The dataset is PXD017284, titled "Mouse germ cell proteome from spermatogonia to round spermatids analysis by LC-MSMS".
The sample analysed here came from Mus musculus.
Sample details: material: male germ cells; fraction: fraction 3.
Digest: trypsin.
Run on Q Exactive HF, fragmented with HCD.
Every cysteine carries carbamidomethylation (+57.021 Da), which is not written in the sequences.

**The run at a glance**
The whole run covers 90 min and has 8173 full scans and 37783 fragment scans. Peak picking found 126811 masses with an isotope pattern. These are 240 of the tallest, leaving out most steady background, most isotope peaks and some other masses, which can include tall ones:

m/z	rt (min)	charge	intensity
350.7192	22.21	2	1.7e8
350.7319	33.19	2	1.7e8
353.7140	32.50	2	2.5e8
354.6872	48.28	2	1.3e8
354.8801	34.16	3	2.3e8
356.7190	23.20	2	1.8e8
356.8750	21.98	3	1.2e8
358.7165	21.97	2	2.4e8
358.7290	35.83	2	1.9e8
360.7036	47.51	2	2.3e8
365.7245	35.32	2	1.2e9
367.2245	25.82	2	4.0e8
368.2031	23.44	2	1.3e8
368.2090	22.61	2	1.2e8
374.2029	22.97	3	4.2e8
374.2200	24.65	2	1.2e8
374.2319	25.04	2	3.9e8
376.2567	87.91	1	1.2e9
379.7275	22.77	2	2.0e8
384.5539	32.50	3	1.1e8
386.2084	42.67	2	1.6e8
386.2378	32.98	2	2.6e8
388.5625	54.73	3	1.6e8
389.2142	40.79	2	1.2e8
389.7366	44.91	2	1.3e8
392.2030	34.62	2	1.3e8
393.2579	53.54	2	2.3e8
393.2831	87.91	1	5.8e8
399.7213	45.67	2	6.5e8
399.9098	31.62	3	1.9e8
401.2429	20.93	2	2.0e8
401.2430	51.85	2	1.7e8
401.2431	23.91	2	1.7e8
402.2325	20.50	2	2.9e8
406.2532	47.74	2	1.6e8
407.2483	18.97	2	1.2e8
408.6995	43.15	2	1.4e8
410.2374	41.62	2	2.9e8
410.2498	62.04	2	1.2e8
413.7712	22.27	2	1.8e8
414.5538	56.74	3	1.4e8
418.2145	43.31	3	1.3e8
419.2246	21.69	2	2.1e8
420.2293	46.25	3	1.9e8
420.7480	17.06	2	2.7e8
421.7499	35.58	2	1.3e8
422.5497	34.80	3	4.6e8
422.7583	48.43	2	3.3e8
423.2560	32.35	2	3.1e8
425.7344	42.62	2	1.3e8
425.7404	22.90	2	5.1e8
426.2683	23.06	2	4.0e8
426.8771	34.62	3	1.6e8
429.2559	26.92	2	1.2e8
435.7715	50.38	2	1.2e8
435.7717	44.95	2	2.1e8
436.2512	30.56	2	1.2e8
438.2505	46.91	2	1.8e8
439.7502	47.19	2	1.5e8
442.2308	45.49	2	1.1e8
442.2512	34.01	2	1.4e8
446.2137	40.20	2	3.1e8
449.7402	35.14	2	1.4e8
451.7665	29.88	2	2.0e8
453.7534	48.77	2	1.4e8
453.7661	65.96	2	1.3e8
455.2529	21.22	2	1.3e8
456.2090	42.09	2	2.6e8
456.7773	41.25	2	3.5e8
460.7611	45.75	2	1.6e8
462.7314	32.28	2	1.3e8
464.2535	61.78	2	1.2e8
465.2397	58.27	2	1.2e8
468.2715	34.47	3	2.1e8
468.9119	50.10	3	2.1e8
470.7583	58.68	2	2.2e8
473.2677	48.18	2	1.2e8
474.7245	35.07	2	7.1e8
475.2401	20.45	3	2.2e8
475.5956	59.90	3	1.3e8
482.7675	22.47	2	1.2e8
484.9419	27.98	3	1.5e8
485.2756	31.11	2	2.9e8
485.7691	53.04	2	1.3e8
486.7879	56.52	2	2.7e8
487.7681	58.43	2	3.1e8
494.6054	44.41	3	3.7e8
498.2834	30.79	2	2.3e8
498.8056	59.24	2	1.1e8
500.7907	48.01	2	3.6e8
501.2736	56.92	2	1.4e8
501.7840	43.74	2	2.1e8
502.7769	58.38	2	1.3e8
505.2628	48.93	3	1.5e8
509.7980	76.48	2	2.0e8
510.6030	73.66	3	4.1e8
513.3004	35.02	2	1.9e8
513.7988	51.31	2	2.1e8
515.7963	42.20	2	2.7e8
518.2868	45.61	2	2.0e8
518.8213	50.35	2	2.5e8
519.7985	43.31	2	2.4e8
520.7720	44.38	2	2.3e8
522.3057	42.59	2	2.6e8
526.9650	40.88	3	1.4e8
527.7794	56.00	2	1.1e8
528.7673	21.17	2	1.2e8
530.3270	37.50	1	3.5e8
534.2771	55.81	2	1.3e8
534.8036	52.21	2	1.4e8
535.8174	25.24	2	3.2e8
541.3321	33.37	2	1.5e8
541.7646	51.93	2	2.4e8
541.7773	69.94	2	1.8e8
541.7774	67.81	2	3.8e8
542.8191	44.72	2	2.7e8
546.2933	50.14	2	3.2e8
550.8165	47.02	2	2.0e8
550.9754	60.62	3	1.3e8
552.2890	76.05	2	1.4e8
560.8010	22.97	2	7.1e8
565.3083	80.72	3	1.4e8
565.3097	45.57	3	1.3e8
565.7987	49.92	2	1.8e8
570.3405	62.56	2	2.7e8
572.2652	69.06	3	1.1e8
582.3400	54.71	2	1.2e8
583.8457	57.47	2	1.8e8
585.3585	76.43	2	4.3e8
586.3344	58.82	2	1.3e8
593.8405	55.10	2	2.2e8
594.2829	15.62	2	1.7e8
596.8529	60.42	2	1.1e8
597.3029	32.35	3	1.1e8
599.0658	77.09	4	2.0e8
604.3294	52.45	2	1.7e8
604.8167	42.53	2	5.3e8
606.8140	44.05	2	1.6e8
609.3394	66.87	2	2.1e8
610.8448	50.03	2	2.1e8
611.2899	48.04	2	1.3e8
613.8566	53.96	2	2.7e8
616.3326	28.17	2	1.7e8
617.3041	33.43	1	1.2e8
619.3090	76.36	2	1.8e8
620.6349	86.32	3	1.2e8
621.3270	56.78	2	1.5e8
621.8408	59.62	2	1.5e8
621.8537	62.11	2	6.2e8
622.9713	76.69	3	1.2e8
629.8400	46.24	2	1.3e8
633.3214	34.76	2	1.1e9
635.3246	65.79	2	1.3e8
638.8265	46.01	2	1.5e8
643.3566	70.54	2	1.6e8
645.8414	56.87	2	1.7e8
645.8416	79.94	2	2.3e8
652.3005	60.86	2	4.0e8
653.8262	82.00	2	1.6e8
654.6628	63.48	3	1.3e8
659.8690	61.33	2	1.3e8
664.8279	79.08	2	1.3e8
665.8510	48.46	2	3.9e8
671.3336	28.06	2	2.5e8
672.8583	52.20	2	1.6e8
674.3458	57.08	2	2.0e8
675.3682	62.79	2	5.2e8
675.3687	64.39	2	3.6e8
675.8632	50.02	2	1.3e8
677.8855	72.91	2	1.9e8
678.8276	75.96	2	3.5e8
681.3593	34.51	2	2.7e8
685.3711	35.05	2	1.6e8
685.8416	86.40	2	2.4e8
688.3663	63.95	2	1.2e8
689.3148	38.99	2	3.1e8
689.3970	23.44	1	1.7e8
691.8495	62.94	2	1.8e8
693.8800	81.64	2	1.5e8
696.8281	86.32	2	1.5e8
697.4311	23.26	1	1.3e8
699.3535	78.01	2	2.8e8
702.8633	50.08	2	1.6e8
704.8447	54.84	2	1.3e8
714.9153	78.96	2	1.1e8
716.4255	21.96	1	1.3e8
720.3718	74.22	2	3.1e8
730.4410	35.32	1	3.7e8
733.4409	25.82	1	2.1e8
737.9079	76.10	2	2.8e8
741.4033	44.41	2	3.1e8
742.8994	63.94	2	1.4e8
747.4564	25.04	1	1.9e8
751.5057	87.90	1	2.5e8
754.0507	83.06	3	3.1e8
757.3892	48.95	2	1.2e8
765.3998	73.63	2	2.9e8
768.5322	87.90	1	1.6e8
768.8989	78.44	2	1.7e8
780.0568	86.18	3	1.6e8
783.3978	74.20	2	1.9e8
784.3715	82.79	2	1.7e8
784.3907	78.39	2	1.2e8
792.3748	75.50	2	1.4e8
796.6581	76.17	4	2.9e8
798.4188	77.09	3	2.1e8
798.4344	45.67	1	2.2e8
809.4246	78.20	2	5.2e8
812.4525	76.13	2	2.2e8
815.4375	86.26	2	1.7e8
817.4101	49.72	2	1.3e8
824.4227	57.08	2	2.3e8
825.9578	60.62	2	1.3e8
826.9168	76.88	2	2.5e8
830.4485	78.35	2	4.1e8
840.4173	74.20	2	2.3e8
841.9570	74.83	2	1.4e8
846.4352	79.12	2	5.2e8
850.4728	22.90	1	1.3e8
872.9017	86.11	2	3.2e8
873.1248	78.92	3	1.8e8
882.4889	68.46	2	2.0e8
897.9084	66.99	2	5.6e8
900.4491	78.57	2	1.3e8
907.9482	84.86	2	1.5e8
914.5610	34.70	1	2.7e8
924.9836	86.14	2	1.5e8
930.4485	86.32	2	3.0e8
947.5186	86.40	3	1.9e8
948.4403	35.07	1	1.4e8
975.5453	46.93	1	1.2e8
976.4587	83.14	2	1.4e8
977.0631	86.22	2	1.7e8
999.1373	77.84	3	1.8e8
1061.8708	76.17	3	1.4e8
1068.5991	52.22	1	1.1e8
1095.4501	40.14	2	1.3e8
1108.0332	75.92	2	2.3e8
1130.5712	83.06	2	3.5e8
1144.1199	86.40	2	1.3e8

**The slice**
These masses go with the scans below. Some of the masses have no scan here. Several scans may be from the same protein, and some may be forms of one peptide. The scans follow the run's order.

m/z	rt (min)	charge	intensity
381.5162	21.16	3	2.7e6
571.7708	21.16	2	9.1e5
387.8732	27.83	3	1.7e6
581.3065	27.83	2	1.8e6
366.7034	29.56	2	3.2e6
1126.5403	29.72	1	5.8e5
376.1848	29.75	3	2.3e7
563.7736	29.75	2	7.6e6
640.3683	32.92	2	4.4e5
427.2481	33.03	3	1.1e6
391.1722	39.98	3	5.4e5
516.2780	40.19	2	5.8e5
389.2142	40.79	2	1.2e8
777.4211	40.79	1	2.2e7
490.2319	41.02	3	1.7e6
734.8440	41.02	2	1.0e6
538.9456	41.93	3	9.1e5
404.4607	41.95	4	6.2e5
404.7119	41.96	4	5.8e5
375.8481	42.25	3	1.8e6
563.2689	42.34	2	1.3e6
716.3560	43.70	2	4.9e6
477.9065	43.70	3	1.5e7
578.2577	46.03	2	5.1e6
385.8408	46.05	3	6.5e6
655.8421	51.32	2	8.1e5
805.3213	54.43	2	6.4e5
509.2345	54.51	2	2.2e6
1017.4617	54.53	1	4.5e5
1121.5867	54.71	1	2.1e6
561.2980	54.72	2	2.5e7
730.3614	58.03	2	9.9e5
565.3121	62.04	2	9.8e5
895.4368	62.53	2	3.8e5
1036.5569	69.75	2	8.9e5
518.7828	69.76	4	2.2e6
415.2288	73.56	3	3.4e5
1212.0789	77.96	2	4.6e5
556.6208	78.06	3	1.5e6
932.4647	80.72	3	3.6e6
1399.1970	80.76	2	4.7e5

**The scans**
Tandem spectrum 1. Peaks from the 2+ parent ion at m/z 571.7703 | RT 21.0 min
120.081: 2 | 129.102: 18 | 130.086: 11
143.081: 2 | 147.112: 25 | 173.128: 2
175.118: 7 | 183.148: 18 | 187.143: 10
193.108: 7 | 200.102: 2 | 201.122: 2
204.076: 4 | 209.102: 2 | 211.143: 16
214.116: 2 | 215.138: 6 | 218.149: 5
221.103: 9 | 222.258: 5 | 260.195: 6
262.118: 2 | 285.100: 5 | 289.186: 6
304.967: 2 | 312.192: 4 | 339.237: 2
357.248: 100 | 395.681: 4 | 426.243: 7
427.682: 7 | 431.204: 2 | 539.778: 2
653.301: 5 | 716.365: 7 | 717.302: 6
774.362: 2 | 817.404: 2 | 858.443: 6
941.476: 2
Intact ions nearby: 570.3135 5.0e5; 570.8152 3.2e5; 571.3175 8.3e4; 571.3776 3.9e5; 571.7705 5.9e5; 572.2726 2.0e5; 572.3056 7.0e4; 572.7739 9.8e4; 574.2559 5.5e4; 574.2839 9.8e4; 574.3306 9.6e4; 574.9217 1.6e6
Best match: HM(ox)GLFDHAAK
Conf.: confident
Labelled peaks:
y1	147.112
y1-H2O	129.102
y1-NH3	130.086
b2-CH4SO	221.103
b7++	427.682
y4	426.243
y8	858.443
b6	717.302
y3	289.186
b2	285.100
y2	218.149
b6-CH4SO	653.301
y9-CH4SO	941.476
Imm-F	120.081
y2-NH3	201.122

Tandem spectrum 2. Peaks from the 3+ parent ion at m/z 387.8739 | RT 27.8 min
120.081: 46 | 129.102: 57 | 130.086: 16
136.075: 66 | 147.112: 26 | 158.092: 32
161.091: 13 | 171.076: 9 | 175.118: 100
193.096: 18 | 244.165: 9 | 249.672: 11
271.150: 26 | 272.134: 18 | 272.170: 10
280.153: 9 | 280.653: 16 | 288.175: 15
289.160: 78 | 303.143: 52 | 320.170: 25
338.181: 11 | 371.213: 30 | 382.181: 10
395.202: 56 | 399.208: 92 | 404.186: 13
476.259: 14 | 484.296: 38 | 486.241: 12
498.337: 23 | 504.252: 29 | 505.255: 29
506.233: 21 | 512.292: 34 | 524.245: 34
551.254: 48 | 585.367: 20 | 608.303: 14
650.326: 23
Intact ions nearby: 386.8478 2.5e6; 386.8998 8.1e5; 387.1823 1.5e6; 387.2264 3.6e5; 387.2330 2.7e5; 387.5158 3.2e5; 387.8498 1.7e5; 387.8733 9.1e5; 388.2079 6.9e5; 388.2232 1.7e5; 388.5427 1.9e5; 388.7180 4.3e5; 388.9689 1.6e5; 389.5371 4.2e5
Best match: RNQIVFDNR
Conf.: confident
Labelled peaks:
y1	175.118
b3	399.208
y2	289.160
y4	551.254
Imm-F	120.081
a4	484.296
b4	512.292
y1-NH3	158.092
a3	371.213
b2	271.150
y5	650.326
y2-NH3	272.134
y3	404.186
b3-NH3	382.181

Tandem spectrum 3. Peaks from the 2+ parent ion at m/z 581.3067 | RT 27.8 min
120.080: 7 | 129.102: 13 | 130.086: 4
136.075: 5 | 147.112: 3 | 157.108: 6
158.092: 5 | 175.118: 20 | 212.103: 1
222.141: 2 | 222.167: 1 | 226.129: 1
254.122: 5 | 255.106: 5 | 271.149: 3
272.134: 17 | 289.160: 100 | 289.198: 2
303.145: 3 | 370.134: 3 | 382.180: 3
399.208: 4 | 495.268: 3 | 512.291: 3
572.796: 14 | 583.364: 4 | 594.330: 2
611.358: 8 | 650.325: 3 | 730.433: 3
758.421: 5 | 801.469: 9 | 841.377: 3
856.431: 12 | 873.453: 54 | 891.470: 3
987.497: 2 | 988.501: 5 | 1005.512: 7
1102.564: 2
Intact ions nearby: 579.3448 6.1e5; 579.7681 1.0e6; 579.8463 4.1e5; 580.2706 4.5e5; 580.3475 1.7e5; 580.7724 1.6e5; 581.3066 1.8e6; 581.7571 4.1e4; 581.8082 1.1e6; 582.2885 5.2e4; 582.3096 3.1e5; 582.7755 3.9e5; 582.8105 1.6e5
Same neutral mass as scan 2, in a different charge state and at about the same time. Shared peaks include that scan's b2, b3, b4, y1, y2 and y5.
Best match: RNQIVFDNR
Conf.: confident
Labelled peaks:
y2	289.160
b7	873.453
y1	175.118
y2-NH3	272.134
precursor-NH3++	572.796
b7-NH3	856.431
b5	611.358
y8	1005.512
Imm-F	120.080
y1-H2O	157.108
y1-NH3	158.092
b6	758.421
b2-NH3	254.122
a5	583.364
b3	399.208
b4	512.291
b3-NH3	382.180
y5	650.325
b2	271.149
b4-NH3	495.268
y7	891.470
a6	730.433
b8	987.497
b5-NH3	594.330

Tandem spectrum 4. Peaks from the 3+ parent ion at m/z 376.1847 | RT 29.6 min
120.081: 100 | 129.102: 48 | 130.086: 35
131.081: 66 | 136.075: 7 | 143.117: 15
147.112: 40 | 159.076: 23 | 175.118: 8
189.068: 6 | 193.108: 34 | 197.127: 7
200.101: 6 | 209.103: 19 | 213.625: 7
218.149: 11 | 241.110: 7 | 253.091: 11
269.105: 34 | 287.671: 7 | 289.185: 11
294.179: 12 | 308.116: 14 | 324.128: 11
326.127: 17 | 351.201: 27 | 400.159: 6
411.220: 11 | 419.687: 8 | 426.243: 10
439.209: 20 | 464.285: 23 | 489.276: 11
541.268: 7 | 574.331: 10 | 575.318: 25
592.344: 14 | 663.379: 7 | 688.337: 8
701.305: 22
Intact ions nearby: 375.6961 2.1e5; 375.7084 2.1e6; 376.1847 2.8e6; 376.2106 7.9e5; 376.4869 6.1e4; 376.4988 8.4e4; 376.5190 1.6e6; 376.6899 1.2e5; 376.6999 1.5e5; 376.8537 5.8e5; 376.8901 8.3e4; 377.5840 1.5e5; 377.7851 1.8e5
Relative to scan 1, the neutral mass is about 15.99 Da lighter. The peaks in common include that scan's y1, y2, y3 and y4. Shifted by that mass, divided by the ion's charge: scan 1's b2 to 269.105, b6 to 701.305, b7++ to 419.687.
Best match: HMGLFDHAAK
Conf.: confident
Labelled peaks:
Imm-F	120.081
y1-H2O	129.102
y1	147.112
y1-NH3	130.086
b2	269.105
b6	701.305
b4	439.209
internal-HA	209.103
b3	326.127
b3-H2O	308.116
y3	289.185
y2	218.149
internal-DH	253.091
internal-DHA	324.128
y4	426.243
y6	688.337
b7++	419.687
y5	541.268
a2	241.110
y4++	213.625
internal-MG	189.068
internal-FDH	400.159
Likely also present: SAQLGFK (2+), giving b2 159.076, y2 294.179, y3 351.201, y4 464.285, y5 592.344, y6 663.379

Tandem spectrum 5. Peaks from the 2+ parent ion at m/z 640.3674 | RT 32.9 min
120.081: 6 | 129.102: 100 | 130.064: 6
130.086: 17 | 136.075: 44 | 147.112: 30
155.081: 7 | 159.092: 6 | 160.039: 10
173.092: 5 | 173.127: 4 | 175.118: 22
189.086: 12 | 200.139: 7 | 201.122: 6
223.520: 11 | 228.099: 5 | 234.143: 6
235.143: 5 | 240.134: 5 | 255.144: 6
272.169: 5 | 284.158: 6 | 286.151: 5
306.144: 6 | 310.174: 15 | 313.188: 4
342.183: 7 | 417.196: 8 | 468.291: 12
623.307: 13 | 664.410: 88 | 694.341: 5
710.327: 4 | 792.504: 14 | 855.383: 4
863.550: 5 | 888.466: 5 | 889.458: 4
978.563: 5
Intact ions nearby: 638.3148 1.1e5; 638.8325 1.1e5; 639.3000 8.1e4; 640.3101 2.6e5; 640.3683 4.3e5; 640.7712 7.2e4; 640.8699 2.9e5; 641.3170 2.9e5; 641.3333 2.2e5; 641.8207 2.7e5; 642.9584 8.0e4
Best match: TSLDAKPVPVPR
Conf.: confident
Labelled peaks:
y6	664.410
y1	175.118
y7	792.504
y4	468.291
b2	189.086
b4	417.196
b3-H2O	284.158
y2-NH3	255.144
y2	272.169
y8	863.550
y9	978.563

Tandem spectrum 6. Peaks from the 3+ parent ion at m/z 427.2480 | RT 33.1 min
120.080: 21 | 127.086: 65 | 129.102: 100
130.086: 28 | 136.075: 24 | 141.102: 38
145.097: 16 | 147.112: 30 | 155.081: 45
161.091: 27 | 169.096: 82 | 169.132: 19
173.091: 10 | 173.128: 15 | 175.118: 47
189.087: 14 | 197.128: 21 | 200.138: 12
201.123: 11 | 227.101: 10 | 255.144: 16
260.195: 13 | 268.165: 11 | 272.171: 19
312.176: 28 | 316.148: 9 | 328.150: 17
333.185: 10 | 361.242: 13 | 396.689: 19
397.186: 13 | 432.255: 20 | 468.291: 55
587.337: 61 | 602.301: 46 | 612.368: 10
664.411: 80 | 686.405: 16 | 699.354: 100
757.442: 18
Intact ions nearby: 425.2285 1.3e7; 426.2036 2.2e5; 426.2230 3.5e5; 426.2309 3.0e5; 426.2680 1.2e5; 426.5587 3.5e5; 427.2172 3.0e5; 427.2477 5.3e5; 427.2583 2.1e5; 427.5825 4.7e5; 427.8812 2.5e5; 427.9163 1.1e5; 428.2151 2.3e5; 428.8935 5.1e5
The same neutral mass as scan 5, at another charge and at about the same time. The peaks in common include scan 5's b2, y1, y2, y4 and y6.
Best match: TSLDAKPVPVPR
Conf.: fairly confident
Labelled peaks:
y6	664.411
y4	468.291
y1	175.118
a2	161.091
y2	272.171
y2-NH3	255.144
b2	189.087
internal-SLD	316.148

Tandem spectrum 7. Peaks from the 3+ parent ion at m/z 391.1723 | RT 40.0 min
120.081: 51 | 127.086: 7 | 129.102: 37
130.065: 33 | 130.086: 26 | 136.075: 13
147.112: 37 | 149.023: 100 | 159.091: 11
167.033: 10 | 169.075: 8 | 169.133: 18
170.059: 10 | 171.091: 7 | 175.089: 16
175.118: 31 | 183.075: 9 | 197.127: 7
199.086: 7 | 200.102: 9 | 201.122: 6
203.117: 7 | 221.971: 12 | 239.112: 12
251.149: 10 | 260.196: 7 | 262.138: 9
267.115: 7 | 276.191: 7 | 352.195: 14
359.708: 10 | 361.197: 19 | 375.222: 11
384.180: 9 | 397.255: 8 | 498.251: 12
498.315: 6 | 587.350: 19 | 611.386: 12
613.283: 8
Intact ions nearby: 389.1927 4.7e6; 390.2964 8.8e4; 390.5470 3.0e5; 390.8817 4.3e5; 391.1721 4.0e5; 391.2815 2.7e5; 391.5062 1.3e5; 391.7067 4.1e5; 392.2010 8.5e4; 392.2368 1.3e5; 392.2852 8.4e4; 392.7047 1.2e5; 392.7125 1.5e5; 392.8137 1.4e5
Best match: M(ox)WAGPDHWR
Conf.: fairly confident
Labelled peaks:
y1	175.118
y2	361.197
y3	498.251
Imm-W	159.091
y6++	384.180
y4	613.283

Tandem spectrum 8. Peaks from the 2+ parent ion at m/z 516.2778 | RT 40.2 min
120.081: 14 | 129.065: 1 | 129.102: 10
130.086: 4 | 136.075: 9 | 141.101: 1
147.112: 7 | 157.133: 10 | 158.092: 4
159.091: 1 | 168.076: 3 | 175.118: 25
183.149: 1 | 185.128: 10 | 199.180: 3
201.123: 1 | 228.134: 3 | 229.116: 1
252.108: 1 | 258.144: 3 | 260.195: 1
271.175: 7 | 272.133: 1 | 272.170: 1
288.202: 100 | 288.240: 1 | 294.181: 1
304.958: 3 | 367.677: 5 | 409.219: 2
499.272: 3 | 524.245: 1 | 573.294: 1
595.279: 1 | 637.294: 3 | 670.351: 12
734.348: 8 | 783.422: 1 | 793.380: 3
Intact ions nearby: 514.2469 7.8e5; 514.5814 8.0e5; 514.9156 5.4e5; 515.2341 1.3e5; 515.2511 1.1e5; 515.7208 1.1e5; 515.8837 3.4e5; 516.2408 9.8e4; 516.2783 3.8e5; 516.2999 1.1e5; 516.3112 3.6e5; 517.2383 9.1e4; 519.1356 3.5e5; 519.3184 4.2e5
Best match: unidentified

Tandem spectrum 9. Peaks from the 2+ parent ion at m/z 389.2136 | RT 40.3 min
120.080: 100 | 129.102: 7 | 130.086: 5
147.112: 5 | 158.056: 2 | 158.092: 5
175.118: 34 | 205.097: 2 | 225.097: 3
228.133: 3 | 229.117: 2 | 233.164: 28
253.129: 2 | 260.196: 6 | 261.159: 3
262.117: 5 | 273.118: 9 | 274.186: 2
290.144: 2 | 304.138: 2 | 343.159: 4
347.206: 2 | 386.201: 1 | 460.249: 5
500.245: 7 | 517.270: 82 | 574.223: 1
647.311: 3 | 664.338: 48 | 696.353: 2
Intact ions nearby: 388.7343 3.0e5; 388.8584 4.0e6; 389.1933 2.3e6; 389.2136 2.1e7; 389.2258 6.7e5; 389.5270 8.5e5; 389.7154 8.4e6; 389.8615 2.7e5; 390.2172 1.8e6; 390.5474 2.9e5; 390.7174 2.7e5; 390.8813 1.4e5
Best match: IFGGLDR
Conf.: confident
Labelled peaks:
Imm-F	120.080
y5	517.270
y6	664.338
y1	175.118
a2	233.164
y2-NH3	273.118
y5-NH3	500.245
y4	460.249
y1-NH3	158.092
internal-FGG	262.117
internal-GGLD	343.159
y6-NH3	647.311
b2	261.159
internal-GGL	228.133
y2	290.144
internal-FG	205.097
internal-LD	229.117
y3-NH3	386.201

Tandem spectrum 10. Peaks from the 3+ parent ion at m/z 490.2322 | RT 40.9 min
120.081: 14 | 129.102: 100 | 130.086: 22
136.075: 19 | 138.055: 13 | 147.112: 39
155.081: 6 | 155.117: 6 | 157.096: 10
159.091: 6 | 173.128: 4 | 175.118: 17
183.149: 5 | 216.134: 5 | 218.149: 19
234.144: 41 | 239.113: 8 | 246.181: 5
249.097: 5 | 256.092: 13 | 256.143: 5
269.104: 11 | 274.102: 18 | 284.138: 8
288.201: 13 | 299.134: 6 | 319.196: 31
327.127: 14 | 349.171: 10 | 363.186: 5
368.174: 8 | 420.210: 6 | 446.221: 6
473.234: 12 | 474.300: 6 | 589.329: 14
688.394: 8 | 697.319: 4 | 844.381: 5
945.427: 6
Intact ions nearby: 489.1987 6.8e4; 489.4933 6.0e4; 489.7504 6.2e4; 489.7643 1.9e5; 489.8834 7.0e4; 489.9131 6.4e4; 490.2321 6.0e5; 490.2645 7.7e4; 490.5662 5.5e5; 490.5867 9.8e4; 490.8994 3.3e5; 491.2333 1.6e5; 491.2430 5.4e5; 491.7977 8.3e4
Best match: GVVMHTFGGYAN(deam)SK
Conf.: confident
Labelled peaks:
a2	129.102
y2	234.144
y1	147.112
y1-NH3	130.086
Imm-Y	136.075
internal-AN(deam)S	274.102
Imm-F	120.081
internal-AN(deam)S-H2O	256.092
internal-MH	269.104
b2	157.096
y3	349.171
internal-HT	239.113
internal-VMH	368.174
y4	420.210
y9	945.427
y8	844.381
y2-H2O	216.134
y7	697.319

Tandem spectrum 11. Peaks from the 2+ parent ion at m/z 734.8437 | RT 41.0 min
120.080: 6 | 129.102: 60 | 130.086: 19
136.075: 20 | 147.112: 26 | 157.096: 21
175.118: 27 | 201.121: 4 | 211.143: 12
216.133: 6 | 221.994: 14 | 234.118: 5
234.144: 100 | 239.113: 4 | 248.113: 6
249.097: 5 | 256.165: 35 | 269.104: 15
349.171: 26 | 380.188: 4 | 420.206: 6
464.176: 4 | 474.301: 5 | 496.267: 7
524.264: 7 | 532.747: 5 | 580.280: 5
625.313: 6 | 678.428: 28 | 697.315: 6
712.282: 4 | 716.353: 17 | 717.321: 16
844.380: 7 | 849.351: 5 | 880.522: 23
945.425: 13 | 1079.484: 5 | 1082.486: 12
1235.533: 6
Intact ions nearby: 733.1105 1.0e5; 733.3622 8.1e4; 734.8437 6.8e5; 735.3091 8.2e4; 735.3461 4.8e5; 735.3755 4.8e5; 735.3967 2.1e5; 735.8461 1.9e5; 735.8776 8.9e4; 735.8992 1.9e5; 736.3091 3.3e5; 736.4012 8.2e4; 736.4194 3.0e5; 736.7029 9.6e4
The same neutral mass as scan 10, at another charge and at about the same time. The peaks in common include that scan's b2, y1, y2, y3, y4, y7, y8 and y9.
Best match: GVVMHTFGGYAN(deam)SK
Conf.: confident
Labelled peaks:
y2	234.144
a2	129.102
b3	256.165
y3	349.171
y1	147.112
b2	157.096
Imm-Y	136.075
y1-NH3	130.086
internal-MH	269.104
y9	945.425
y10	1082.486
a5	496.267
b5	524.264
y8	844.380
Imm-F	120.080
y4	420.206
y2-H2O	216.133
b6	625.313
y7	697.315
b12	1235.533
y10-H2O++	532.747
internal-HT	239.113

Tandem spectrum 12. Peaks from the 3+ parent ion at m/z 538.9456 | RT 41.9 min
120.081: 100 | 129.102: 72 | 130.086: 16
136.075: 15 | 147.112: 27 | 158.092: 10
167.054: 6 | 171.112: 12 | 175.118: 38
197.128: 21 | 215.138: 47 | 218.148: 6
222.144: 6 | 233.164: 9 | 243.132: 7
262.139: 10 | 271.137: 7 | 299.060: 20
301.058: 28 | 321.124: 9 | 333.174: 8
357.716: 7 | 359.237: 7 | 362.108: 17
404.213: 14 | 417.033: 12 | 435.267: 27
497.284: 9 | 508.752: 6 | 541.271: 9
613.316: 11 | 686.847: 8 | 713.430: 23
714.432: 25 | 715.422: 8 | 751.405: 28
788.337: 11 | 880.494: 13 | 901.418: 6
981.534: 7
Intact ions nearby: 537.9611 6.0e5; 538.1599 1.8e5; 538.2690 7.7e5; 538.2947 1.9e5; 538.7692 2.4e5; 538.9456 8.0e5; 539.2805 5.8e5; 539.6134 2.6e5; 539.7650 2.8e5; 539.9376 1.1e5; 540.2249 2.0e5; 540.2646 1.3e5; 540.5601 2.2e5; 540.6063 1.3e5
Best match: ELFGTGMKPIHAADK
Conf.: confident
Labelled peaks:
Imm-F	120.081
y1-H2O	129.102
a2	215.138
y7	751.405
y1	147.112
y1-NH3	130.086
y4	404.213
y12++	613.316
y2	262.139
y5	541.271
y3	333.174
y13++	686.847
y5++	271.137
b2	243.132

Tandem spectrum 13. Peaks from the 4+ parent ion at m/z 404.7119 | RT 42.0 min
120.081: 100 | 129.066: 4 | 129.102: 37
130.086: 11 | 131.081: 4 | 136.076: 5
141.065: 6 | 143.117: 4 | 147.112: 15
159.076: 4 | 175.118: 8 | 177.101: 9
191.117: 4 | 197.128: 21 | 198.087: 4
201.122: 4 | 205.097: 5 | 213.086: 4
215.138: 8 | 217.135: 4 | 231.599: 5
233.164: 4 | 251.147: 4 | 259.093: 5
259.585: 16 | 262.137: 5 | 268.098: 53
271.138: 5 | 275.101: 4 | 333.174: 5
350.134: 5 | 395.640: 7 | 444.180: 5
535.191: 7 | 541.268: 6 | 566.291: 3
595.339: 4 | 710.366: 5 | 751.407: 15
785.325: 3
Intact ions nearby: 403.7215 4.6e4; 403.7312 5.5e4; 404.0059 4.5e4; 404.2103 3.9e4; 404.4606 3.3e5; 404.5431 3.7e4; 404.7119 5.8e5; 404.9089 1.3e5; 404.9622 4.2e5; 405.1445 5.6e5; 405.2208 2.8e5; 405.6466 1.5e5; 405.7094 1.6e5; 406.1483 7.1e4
Best match: ELFGTGMKPIHAADK picked at isotope +1
Conf.: fairly confident
Labelled peaks:
Imm-F	120.081
y1-H2O	129.102
y1	147.112
y7	751.407
y1-NH3	130.086
a2	215.138
y5	541.268
y2	262.137
y5++	271.138
y3	333.174

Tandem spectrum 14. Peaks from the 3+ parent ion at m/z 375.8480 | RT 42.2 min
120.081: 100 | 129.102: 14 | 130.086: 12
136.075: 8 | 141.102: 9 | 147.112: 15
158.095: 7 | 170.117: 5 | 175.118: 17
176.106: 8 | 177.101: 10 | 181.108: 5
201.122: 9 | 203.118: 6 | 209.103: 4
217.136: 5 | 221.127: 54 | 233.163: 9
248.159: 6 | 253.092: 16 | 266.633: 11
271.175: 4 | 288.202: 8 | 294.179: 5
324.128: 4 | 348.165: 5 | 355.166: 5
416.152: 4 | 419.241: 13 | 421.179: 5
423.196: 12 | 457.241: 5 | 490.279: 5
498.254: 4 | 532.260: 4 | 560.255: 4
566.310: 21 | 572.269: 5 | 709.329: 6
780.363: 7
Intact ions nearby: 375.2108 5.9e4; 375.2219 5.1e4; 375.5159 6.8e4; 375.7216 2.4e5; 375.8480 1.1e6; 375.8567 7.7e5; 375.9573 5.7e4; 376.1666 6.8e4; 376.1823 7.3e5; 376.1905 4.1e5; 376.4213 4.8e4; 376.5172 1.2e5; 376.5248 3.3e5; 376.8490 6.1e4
Best match: TFPAHDYFK
Conf.: confident
Labelled peaks:
Imm-F	120.081
a2	221.127
y1	147.112
y1-H2O	129.102
y1-NH3	130.086
Imm-Y	136.075
y6	780.363
y5	709.329
internal-PAHD	421.179
y5++	355.166
y2	294.179
y4	572.269
y3	457.241
internal-AH-CO	181.108
internal-AHD	324.128
internal-HDY	416.152
internal-AH	209.103
Likely also present: HDLGHFMLR (3+), giving y1 175.118, b2 253.092, y2 288.202, y3 419.241, b4 423.196, b5 560.255, y4 566.310

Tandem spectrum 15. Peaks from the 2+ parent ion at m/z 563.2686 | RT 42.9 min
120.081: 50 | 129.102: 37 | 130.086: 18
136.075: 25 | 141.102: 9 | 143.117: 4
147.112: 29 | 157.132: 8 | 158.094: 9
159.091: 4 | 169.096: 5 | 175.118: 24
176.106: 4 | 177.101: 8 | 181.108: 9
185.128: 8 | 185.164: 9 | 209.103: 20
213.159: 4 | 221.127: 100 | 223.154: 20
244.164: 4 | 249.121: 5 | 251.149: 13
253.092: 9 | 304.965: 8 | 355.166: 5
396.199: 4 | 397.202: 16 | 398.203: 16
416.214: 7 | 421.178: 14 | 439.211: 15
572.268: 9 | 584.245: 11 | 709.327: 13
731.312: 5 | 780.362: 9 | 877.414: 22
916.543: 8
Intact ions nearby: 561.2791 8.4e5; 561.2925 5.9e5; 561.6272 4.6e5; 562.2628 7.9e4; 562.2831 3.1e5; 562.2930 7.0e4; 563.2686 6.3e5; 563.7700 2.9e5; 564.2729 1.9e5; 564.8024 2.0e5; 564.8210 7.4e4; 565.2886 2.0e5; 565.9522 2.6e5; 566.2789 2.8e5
The same neutral mass as scan 14, in a different charge state. Recurring here: that scan's y1, y4, y5, y5++ and y6.
Best match: TFPAHDYFK
Conf.: confident
Labelled peaks:
a2	221.127
Imm-F	120.081
y1-H2O	129.102
y1	147.112
Imm-Y	136.075
y7	877.414
internal-AH	209.103
y1-NH3	130.086
y7++	439.211
internal-PAHD	421.178
y5	709.327
internal-PAHDY	584.245
internal-PA-CO	141.102
y6	780.362
internal-HD	253.092
internal-AH-CO	181.108
y4	572.268
internal-PA	169.096
y5++	355.166
b2	249.121
internal-PAHDYF	731.312

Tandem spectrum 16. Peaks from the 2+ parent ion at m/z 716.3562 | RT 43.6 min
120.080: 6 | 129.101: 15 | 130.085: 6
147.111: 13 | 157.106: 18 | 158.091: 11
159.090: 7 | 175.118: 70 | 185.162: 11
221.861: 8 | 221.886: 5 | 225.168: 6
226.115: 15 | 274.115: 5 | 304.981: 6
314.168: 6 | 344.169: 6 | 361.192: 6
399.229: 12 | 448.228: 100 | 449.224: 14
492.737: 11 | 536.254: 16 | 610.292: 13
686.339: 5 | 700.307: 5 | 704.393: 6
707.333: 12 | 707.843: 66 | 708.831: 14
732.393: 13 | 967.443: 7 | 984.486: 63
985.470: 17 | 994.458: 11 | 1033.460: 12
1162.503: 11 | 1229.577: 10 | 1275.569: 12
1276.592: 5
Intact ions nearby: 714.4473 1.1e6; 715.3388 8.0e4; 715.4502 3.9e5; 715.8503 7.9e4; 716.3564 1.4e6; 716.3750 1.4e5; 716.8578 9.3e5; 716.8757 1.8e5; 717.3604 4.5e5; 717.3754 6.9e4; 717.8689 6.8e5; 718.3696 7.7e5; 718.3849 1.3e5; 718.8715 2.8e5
Best match: RLESFVHDSWR
Conf.: confident
Labelled peaks:
y3	448.228
y1	175.118
precursor-NH3++	707.843
b8	984.486
y1-H2O	157.106
b9++	536.254
b6	732.393
precursor-H2O++	707.333
y10	1275.569
y8	1033.460
b3	399.229
b8++	492.737
y9	1162.503
y1-NH3	158.091
b8-NH3	967.443
Imm-W	159.090
y2-NH3	344.169
y2	361.192
Imm-F	120.080
internal-SW	274.115
y5	700.307

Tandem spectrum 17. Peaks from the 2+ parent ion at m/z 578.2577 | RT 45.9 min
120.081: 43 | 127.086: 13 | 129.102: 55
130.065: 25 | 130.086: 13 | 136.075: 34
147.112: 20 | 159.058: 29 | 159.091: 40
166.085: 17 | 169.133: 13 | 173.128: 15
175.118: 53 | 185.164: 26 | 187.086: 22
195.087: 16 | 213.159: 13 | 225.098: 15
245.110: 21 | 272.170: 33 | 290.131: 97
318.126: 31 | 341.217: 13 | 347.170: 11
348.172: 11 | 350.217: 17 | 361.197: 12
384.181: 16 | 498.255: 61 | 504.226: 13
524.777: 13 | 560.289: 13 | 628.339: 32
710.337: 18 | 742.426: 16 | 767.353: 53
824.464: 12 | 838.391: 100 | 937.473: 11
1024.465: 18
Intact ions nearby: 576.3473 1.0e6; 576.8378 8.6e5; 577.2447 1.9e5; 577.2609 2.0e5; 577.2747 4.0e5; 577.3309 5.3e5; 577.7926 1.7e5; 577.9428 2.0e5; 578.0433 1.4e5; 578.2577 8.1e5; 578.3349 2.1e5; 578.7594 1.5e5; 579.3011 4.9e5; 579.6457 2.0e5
Relative to scan 7, the neutral mass is about 15.99 Da lighter. The peaks in common include scan 7's y1, y2, y3 and y6++.
Best match: MWAGPDHWR
Conf.: confident
Labelled peaks:
y7	838.391
a2	290.131
y3	498.255
y6	767.353
y1	175.118
Imm-W	159.091
b2	318.126
y5	710.337
y8	1024.465
y6++	384.181
y8-NH3++	504.226
y2	361.197

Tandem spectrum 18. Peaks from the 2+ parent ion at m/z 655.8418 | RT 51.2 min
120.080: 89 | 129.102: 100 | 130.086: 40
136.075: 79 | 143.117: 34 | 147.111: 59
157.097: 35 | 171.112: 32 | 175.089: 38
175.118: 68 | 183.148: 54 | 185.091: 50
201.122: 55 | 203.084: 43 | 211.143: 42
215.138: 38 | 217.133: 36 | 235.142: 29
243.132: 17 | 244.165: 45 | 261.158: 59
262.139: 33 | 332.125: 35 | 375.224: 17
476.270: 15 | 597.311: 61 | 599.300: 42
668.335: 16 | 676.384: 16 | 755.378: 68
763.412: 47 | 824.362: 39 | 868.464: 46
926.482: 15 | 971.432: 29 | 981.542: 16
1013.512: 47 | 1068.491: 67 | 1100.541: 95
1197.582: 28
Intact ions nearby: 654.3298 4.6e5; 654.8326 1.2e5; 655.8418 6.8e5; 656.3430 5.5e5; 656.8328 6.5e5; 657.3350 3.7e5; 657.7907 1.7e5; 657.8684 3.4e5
Best match: LPSSYSSLTLDK
Conf.: confident
Labelled peaks:
y1-H2O	129.102
y10	1100.541
Imm-Y	136.075
y1	147.111
a2	183.148
y7	763.412
y9	1013.512
y11++	599.300
b2	211.143
y1-NH3	130.086
y2	262.139
y11	1197.582
y3	375.224
y6	676.384
y4	476.270
y8	926.482

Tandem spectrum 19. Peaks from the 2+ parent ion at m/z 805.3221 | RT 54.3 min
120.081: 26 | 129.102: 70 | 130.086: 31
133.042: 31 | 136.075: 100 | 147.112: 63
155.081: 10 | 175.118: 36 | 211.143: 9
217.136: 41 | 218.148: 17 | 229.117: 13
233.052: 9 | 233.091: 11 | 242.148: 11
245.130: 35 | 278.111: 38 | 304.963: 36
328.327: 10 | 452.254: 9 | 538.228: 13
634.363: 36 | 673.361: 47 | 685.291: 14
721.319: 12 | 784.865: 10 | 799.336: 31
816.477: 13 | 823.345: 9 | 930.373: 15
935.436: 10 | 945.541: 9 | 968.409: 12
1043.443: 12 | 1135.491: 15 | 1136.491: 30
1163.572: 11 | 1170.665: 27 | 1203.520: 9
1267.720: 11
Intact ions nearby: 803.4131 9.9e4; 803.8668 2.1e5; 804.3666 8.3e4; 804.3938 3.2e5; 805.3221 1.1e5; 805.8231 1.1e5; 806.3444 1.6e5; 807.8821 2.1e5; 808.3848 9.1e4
Best match: YNECLMNFSCSGK
Conf.: confident
Labelled peaks:
Imm-Y	136.075
y1-H2O	129.102
y1	147.112
b2	278.111
y1-NH3	130.086
y7	799.336
Imm-C(cam)	133.042
Imm-F	120.081
y8	930.373
y6	685.291
y5	538.228
y9	1043.443

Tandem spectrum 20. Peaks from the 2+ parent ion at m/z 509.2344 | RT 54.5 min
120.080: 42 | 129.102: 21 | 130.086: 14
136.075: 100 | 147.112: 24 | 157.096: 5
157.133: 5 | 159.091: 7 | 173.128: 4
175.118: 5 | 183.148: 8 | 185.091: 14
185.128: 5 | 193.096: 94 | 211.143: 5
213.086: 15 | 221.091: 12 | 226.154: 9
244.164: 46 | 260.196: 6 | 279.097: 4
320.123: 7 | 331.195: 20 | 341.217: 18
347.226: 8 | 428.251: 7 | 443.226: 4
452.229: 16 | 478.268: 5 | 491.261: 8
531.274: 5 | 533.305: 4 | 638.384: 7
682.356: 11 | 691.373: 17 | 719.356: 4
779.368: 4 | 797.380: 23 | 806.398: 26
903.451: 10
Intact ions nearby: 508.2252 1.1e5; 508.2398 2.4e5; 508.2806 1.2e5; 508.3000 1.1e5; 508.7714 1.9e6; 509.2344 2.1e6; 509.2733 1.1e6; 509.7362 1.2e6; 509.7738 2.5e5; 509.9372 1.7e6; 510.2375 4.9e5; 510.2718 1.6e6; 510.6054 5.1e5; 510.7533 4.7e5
Best match: GYDGFFSPK
Conf.: confident
Labelled peaks:
Imm-Y	136.075
a2	193.096
y2	244.164
Imm-F	120.080
y1	147.112
y7	797.380
y1-H2O	129.102
y3	331.195
y1-NH3	130.086
internal-SP	185.091
b2	221.091
y6	682.356
y2-H2O	226.154
internal-DGF	320.123
y4	478.268
internal-SP-CO	157.096
y7-H2O	779.368
internal-YD	279.097
Likely also present: LPDGTWSLK (2+), giving b2 211.143, y2 260.196, y3 347.226, y4 533.305, y6 691.373, y7 806.398, y8 903.451

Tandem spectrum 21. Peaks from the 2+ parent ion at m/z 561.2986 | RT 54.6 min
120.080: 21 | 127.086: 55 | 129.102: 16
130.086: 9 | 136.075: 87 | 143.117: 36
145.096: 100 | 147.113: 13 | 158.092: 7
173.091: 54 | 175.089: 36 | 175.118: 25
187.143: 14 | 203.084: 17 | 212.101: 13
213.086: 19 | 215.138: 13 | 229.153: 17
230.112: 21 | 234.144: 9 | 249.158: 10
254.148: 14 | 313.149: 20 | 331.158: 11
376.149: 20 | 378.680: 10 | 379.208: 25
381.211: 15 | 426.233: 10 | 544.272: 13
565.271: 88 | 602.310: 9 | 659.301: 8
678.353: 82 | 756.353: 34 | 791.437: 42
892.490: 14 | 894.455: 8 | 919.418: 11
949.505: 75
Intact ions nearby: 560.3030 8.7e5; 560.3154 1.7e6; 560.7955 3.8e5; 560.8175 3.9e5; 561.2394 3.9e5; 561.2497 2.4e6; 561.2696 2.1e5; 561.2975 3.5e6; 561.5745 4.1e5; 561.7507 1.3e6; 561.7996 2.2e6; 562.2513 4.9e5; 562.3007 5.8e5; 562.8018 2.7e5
Best match: TAGTLLGEGFR
Conf.: confident
Labelled peaks:
a2	145.096
y5	565.271
y6	678.353
y9	949.505
b2	173.091
y7	791.437
y1	175.118
y3	379.208
b3	230.112
Imm-F	120.080
b4-H2O	313.149
y8	892.490
internal-TL-CO	187.143
internal-TL	215.138
b3-H2O	212.101
b4	331.158
b5-H2O	426.233
y1-NH3	158.092
Likely also present: AMYPDYFSK (2+), giving y1 147.113, b2 203.084, y2 234.144, y3 381.211, y4 544.272, y5 659.301, y6 756.353, y7 919.418

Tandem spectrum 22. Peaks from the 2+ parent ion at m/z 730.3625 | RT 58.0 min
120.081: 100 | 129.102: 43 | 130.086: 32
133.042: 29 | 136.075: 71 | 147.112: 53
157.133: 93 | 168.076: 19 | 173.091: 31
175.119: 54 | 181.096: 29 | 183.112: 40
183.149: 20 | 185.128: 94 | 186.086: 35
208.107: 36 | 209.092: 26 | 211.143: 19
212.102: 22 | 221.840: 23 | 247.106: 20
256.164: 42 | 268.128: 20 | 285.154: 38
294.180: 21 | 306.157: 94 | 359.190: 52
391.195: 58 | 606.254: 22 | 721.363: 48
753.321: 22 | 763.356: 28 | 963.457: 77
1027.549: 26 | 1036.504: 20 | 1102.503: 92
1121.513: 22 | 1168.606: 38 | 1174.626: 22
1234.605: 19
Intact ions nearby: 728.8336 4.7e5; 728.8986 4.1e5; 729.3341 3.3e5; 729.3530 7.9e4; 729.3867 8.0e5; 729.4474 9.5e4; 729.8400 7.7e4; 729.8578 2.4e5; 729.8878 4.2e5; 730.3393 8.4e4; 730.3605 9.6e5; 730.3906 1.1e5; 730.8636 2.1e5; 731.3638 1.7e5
Best match: QPISAPLFSCPDK
Conf.: confident
Labelled peaks:
Imm-F	120.081
y8	963.457
y1	147.112
y3	359.190
precursor-H2O++	721.363
y1-H2O	129.102
b2-H2O	208.107
y1-NH3	130.086
Imm-C(cam)	133.042
b2-NH3	209.092
y10	1121.513
y5	606.254
y6	753.321
y11	1234.605

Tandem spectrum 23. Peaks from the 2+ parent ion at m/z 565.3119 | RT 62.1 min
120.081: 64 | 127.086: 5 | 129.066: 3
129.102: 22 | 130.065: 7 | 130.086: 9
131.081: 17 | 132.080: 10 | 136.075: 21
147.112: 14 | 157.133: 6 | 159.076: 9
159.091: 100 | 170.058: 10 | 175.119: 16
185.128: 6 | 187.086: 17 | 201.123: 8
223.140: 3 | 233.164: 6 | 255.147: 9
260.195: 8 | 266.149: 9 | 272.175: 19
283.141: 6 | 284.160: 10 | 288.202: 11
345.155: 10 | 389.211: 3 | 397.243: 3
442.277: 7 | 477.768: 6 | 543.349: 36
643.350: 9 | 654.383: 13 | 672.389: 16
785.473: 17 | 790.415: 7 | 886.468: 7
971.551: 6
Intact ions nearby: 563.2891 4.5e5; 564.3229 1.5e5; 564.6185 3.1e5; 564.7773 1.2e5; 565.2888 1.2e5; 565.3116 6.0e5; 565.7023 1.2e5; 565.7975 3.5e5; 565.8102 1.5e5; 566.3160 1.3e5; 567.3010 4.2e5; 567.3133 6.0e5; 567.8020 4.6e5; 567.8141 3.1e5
Best match: SAWIEPSVLK
Conf.: confident
Labelled peaks:
Imm-W	159.091
y5	543.349
y1-H2O	129.102
y5++	272.175
a2	131.081
y7	785.473
y6	672.389
y1	147.112
y6-H2O	654.383
b3	345.155
internal-PSV	284.160
b2	159.076
internal-PSV-H2O	266.149
y1-NH3	130.086
y2	260.195
y8	971.551
y8-NH3++	477.768
internal-PSVL	397.243

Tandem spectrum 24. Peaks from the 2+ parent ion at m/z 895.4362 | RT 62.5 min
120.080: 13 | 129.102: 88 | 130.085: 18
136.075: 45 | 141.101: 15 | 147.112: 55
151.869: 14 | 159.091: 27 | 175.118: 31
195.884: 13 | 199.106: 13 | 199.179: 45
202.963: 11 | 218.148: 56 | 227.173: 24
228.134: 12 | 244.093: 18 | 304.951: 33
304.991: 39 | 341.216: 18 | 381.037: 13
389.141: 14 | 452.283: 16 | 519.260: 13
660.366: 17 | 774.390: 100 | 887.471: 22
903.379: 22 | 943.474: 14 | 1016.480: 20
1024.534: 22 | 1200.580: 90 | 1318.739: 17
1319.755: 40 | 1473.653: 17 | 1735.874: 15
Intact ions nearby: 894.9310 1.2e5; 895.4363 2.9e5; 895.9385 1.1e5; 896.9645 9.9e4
Best match: WSDYTLHLPTGSDVAK
Conf.: fairly confident
Labelled peaks:
y8	774.390
y1-H2O	129.102
y2	218.148
y1	147.112
Imm-Y	136.075
Imm-W	159.091
y9	887.471
y10	1024.534
b8	1016.480
y1-NH3	130.085
b13	1473.653
b3	389.141

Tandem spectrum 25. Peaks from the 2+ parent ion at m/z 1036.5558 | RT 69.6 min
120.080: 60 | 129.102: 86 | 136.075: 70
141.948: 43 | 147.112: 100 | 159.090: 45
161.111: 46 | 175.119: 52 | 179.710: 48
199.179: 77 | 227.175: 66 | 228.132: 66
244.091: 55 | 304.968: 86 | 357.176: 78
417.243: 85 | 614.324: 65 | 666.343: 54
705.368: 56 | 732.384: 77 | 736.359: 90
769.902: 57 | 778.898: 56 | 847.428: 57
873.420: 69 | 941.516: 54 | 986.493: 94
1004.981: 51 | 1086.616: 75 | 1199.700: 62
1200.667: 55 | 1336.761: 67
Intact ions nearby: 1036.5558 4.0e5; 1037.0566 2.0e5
Best match: IQDLEHHLGLALSEVQAAK
Conf.: confident
Labelled peaks:
y1	147.112
b8	986.493
b6	736.359
y1-H2O	129.102
y4	417.243
b3	357.176
y7	732.384
y11	1086.616
b7	873.420
y13	1336.761
internal-VQ	228.132
b11++	614.324
y12	1199.700
b14-H2O++	769.902
b14++	778.898
b13-H2O++	705.368
internal-QD	244.091

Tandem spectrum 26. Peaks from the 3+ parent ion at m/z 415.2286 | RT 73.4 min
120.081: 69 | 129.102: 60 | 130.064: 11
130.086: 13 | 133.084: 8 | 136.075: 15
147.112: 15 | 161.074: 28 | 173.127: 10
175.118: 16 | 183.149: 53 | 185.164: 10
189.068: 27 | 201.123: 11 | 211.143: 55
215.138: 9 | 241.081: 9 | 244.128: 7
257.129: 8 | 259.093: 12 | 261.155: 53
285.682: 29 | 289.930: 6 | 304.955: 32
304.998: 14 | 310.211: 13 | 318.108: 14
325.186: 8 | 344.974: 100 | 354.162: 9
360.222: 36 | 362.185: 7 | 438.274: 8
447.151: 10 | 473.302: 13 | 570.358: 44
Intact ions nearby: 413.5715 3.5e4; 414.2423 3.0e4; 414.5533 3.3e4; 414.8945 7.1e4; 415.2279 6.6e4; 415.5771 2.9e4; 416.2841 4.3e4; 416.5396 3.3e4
Best match: GMEELIPLVNK picked at isotope +1
Conf.: confident
Labelled peaks:
y1-H2O	129.102
y2	261.155
y5	570.358
y3	360.222
y5++	285.682
a2	161.074
b2	189.068
y1	147.112
b3	318.108
y1-NH3	130.086
y4	473.302
internal-PLV	310.211
b4	447.151
y2-NH3	244.128

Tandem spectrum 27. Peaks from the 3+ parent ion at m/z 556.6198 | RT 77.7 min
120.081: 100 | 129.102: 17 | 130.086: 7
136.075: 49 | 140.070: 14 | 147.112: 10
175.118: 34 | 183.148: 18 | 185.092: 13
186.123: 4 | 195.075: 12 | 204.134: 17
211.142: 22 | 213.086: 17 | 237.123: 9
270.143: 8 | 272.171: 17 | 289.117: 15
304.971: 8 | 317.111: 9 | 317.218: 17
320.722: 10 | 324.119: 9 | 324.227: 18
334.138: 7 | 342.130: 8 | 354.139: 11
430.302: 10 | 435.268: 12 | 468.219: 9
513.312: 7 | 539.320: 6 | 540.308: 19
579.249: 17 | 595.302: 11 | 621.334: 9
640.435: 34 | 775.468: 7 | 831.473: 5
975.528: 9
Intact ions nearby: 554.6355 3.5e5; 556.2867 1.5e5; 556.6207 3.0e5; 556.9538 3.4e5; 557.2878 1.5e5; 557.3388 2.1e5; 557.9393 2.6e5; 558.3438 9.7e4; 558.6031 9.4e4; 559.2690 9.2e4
Best match: none found

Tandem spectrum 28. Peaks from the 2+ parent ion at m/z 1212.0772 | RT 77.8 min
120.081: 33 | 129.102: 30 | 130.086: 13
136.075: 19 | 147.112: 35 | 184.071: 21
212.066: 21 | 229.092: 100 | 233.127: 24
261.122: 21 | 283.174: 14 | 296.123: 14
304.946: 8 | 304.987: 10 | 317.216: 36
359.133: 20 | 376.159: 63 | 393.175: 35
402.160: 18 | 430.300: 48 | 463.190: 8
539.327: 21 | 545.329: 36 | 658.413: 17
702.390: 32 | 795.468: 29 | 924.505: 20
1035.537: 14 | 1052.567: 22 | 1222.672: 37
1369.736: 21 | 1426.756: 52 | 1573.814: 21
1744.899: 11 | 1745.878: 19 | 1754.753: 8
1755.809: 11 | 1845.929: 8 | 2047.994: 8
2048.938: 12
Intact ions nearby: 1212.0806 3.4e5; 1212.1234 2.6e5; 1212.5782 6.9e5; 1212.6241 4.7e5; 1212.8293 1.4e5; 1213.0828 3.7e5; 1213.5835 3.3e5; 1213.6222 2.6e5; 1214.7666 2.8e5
Best match: NNFSDTGNFGFGIQEHIDLGIK
Conf.: confident
Labelled peaks:
b2	229.092
b3	376.159
y13	1426.756
y4	430.300
y11	1222.672
y3	317.216
y5	545.329
y1	147.112
Imm-F	120.081
y1-H2O	129.102
y7	795.468
y9	1052.567
b2-NH3	212.066
y14	1573.814
y12	1369.736
y8	924.505
b3-NH3	359.133
y6	658.413
y9-NH3	1035.537
y1-NH3	130.086
y16	1744.899
y19	2047.994
y17	1845.929
b4	463.190

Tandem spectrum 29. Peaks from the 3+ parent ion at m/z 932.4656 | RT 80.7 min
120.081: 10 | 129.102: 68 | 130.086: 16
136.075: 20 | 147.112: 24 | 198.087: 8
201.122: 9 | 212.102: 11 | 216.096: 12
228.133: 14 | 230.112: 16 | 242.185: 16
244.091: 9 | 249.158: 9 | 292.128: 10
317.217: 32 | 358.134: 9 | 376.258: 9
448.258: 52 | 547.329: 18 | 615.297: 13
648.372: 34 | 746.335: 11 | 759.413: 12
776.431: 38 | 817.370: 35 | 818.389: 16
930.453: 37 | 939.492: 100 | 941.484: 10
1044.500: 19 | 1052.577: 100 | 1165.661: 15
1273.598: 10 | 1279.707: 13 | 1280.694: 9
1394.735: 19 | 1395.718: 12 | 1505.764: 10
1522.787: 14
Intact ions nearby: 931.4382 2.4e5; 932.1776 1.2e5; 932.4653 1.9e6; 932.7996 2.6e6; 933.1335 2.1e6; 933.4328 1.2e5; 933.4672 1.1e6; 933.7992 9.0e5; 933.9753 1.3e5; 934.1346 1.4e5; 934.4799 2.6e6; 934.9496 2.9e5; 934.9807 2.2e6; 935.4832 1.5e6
Best match: LKEEDMALNTQQDNILYQTVMGLK
Conf.: confident
Labelled peaks:
y8	939.492
y9	1052.577
y1-H2O	129.102
y4	448.258
y7	776.431
b8	930.453
b7	817.370
y6	648.372
y3	317.217
y1	147.112
Imm-Y	136.075
b9	1044.500
y12	1394.735
y5	547.329
y1-NH3	130.086
b2	242.185
internal-TQ	230.112
y10	1165.661
internal-LN	228.133
y13	1522.787
b5	615.297
y11	1279.707
internal-NT	216.096
b6	746.335
internal-TQ-H2O	212.102
y13-NH3	1505.764
b11	1273.598
internal-YQ	292.128
internal-QD	244.091
internal-TV	201.122
internal-QDN	358.134
internal-NT-H2O	198.087

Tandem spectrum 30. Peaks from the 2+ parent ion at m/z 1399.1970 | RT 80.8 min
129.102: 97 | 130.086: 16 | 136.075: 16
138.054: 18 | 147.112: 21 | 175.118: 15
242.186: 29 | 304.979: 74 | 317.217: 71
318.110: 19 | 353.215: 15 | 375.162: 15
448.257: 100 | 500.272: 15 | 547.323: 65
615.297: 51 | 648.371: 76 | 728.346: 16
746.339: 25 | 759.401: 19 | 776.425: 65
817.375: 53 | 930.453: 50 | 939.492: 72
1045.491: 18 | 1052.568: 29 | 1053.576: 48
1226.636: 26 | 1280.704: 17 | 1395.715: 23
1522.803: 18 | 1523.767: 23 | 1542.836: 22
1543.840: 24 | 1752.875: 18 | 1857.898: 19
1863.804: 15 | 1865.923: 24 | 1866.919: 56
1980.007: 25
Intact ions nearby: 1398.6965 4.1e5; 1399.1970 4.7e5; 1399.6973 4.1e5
Best match: LKEEDMALNTQQDN(deam)ILYQTVMGLK picked at isotope +1
Conf.: fairly confident
Labelled peaks:
y4	448.257
y1-H2O	129.102
y6	648.371
y8	939.492
y3	317.217
y5	547.323
y7	776.425
y16	1866.919
b7	817.375
b5	615.297
b8	930.453
y9 13C	1053.576
y9	1052.568
b2	242.186
y17	1980.007
b6	746.339
y13	1523.767
y12	1395.715
y1	147.112
b16	1857.898
y7-NH3	759.401
internal-DMA	318.110
y15	1752.875
y11	1280.704
Imm-Y	136.075
y1-NH3	130.086
b4	500.272
b3-H2O	353.215

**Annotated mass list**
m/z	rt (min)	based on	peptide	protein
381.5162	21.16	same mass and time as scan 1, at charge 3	HM(ox)GLFDHAAK	Idh3a
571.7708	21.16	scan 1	HM(ox)GLFDHAAK	Idh3a
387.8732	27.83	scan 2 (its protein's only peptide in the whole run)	RNQIVFDNR	Enah (rests on one peptide)
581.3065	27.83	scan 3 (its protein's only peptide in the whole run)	RNQIVFDNR	Enah (rests on one peptide)
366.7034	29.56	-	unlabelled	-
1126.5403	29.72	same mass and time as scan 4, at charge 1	HMGLFDHAAK	Idh3a
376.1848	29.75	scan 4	HMGLFDHAAK	Idh3a
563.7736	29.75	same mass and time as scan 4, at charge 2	HMGLFDHAAK	Idh3a
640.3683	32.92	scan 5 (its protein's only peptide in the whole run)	TSLDAKPVPVPR	Rtkn2 (rests on one peptide)
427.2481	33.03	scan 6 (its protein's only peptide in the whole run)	TSLDAKPVPVPR	Rtkn2 (rests on one peptide)
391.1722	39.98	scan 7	M(ox)WAGPDHWR	Ncaph
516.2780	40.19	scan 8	unlabelled	-
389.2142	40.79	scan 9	IFGGLDR	Anp32b
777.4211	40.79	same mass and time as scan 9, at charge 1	IFGGLDR	Anp32b
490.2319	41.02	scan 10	GVVMHTFGGYAN(deam)SK	Wdr82
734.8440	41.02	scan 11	GVVMHTFGGYAN(deam)SK	Wdr82
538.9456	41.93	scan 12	ELFGTGMKPIHAADK	Cnot6l
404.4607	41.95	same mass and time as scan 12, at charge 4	ELFGTGMKPIHAADK	Cnot6l
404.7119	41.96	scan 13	ELFGTGMKPIHAADK picked at isotope +1	Cnot6l
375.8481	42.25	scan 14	TFPAHDYFK	Rabgap1 (or a close relative)
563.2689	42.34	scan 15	TFPAHDYFK	Rabgap1 (or a close relative)
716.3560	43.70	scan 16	RLESFVHDSWR	Rpl7l1
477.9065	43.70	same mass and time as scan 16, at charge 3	RLESFVHDSWR	Rpl7l1
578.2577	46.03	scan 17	MWAGPDHWR	Ncaph
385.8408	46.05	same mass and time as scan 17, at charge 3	MWAGPDHWR	Ncaph
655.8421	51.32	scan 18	LPSSYSSLTLDK	Arhgap32
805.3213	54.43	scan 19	YNECLMNFSCSGK	Cnot6l
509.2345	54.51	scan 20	GYDGFFSPK	Cnot6l
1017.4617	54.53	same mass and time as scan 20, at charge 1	GYDGFFSPK	Cnot6l
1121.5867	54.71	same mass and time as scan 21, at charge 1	TAGTLLGEGFR	Atad3a
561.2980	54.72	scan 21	TAGTLLGEGFR	Atad3a
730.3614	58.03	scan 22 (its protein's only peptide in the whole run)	QPISAPLFSCPDK	Glcci1 (rests on one peptide)
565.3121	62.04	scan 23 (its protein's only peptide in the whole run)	SAWIEPSVLK	Tigd2 (rests on one peptide)
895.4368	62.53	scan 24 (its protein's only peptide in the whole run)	WSDYTLHLPTGSDVAK	Tmem168 (rests on one peptide)
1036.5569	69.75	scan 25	IQDLEHHLGLALSEVQAAK	Rabgap1
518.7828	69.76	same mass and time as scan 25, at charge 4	IQDLEHHLGLALSEVQAAK	Rabgap1
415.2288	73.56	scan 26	GMEELIPLVNK picked at isotope +1	Dnm2
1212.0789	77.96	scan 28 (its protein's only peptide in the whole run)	NNFSDTGNFGFGIQEHIDLGIK	Rpl11 (rests on one peptide)
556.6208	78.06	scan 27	unlabelled	-
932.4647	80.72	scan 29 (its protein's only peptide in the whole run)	LKEEDMALNTQQDNILYQTVMGLK	Riok1 (rests on one peptide)
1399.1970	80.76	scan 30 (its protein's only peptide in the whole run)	LKEEDMALNTQQDN(deam)ILYQTVMGLK picked at isotope +1	Riok1 (rests on one peptide)

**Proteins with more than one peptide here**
- Scans 12, 13, 19 and 20: 3 peptides of CCR4-NOT transcription complex subunit 6-like (Cnot6l, Q8VEG6). These scans cover residues 258-266, 337-351 and 440-452 of its 555 residues.
- Scans 14, 15 and 25: 2 peptides of Rab GTPase-activating protein 1 (Rabgap1, A2AWA9). These scans cover residues 608-616 and 1023-1041 of its 1064 residues. 1 of the peptides could also come from a close relative.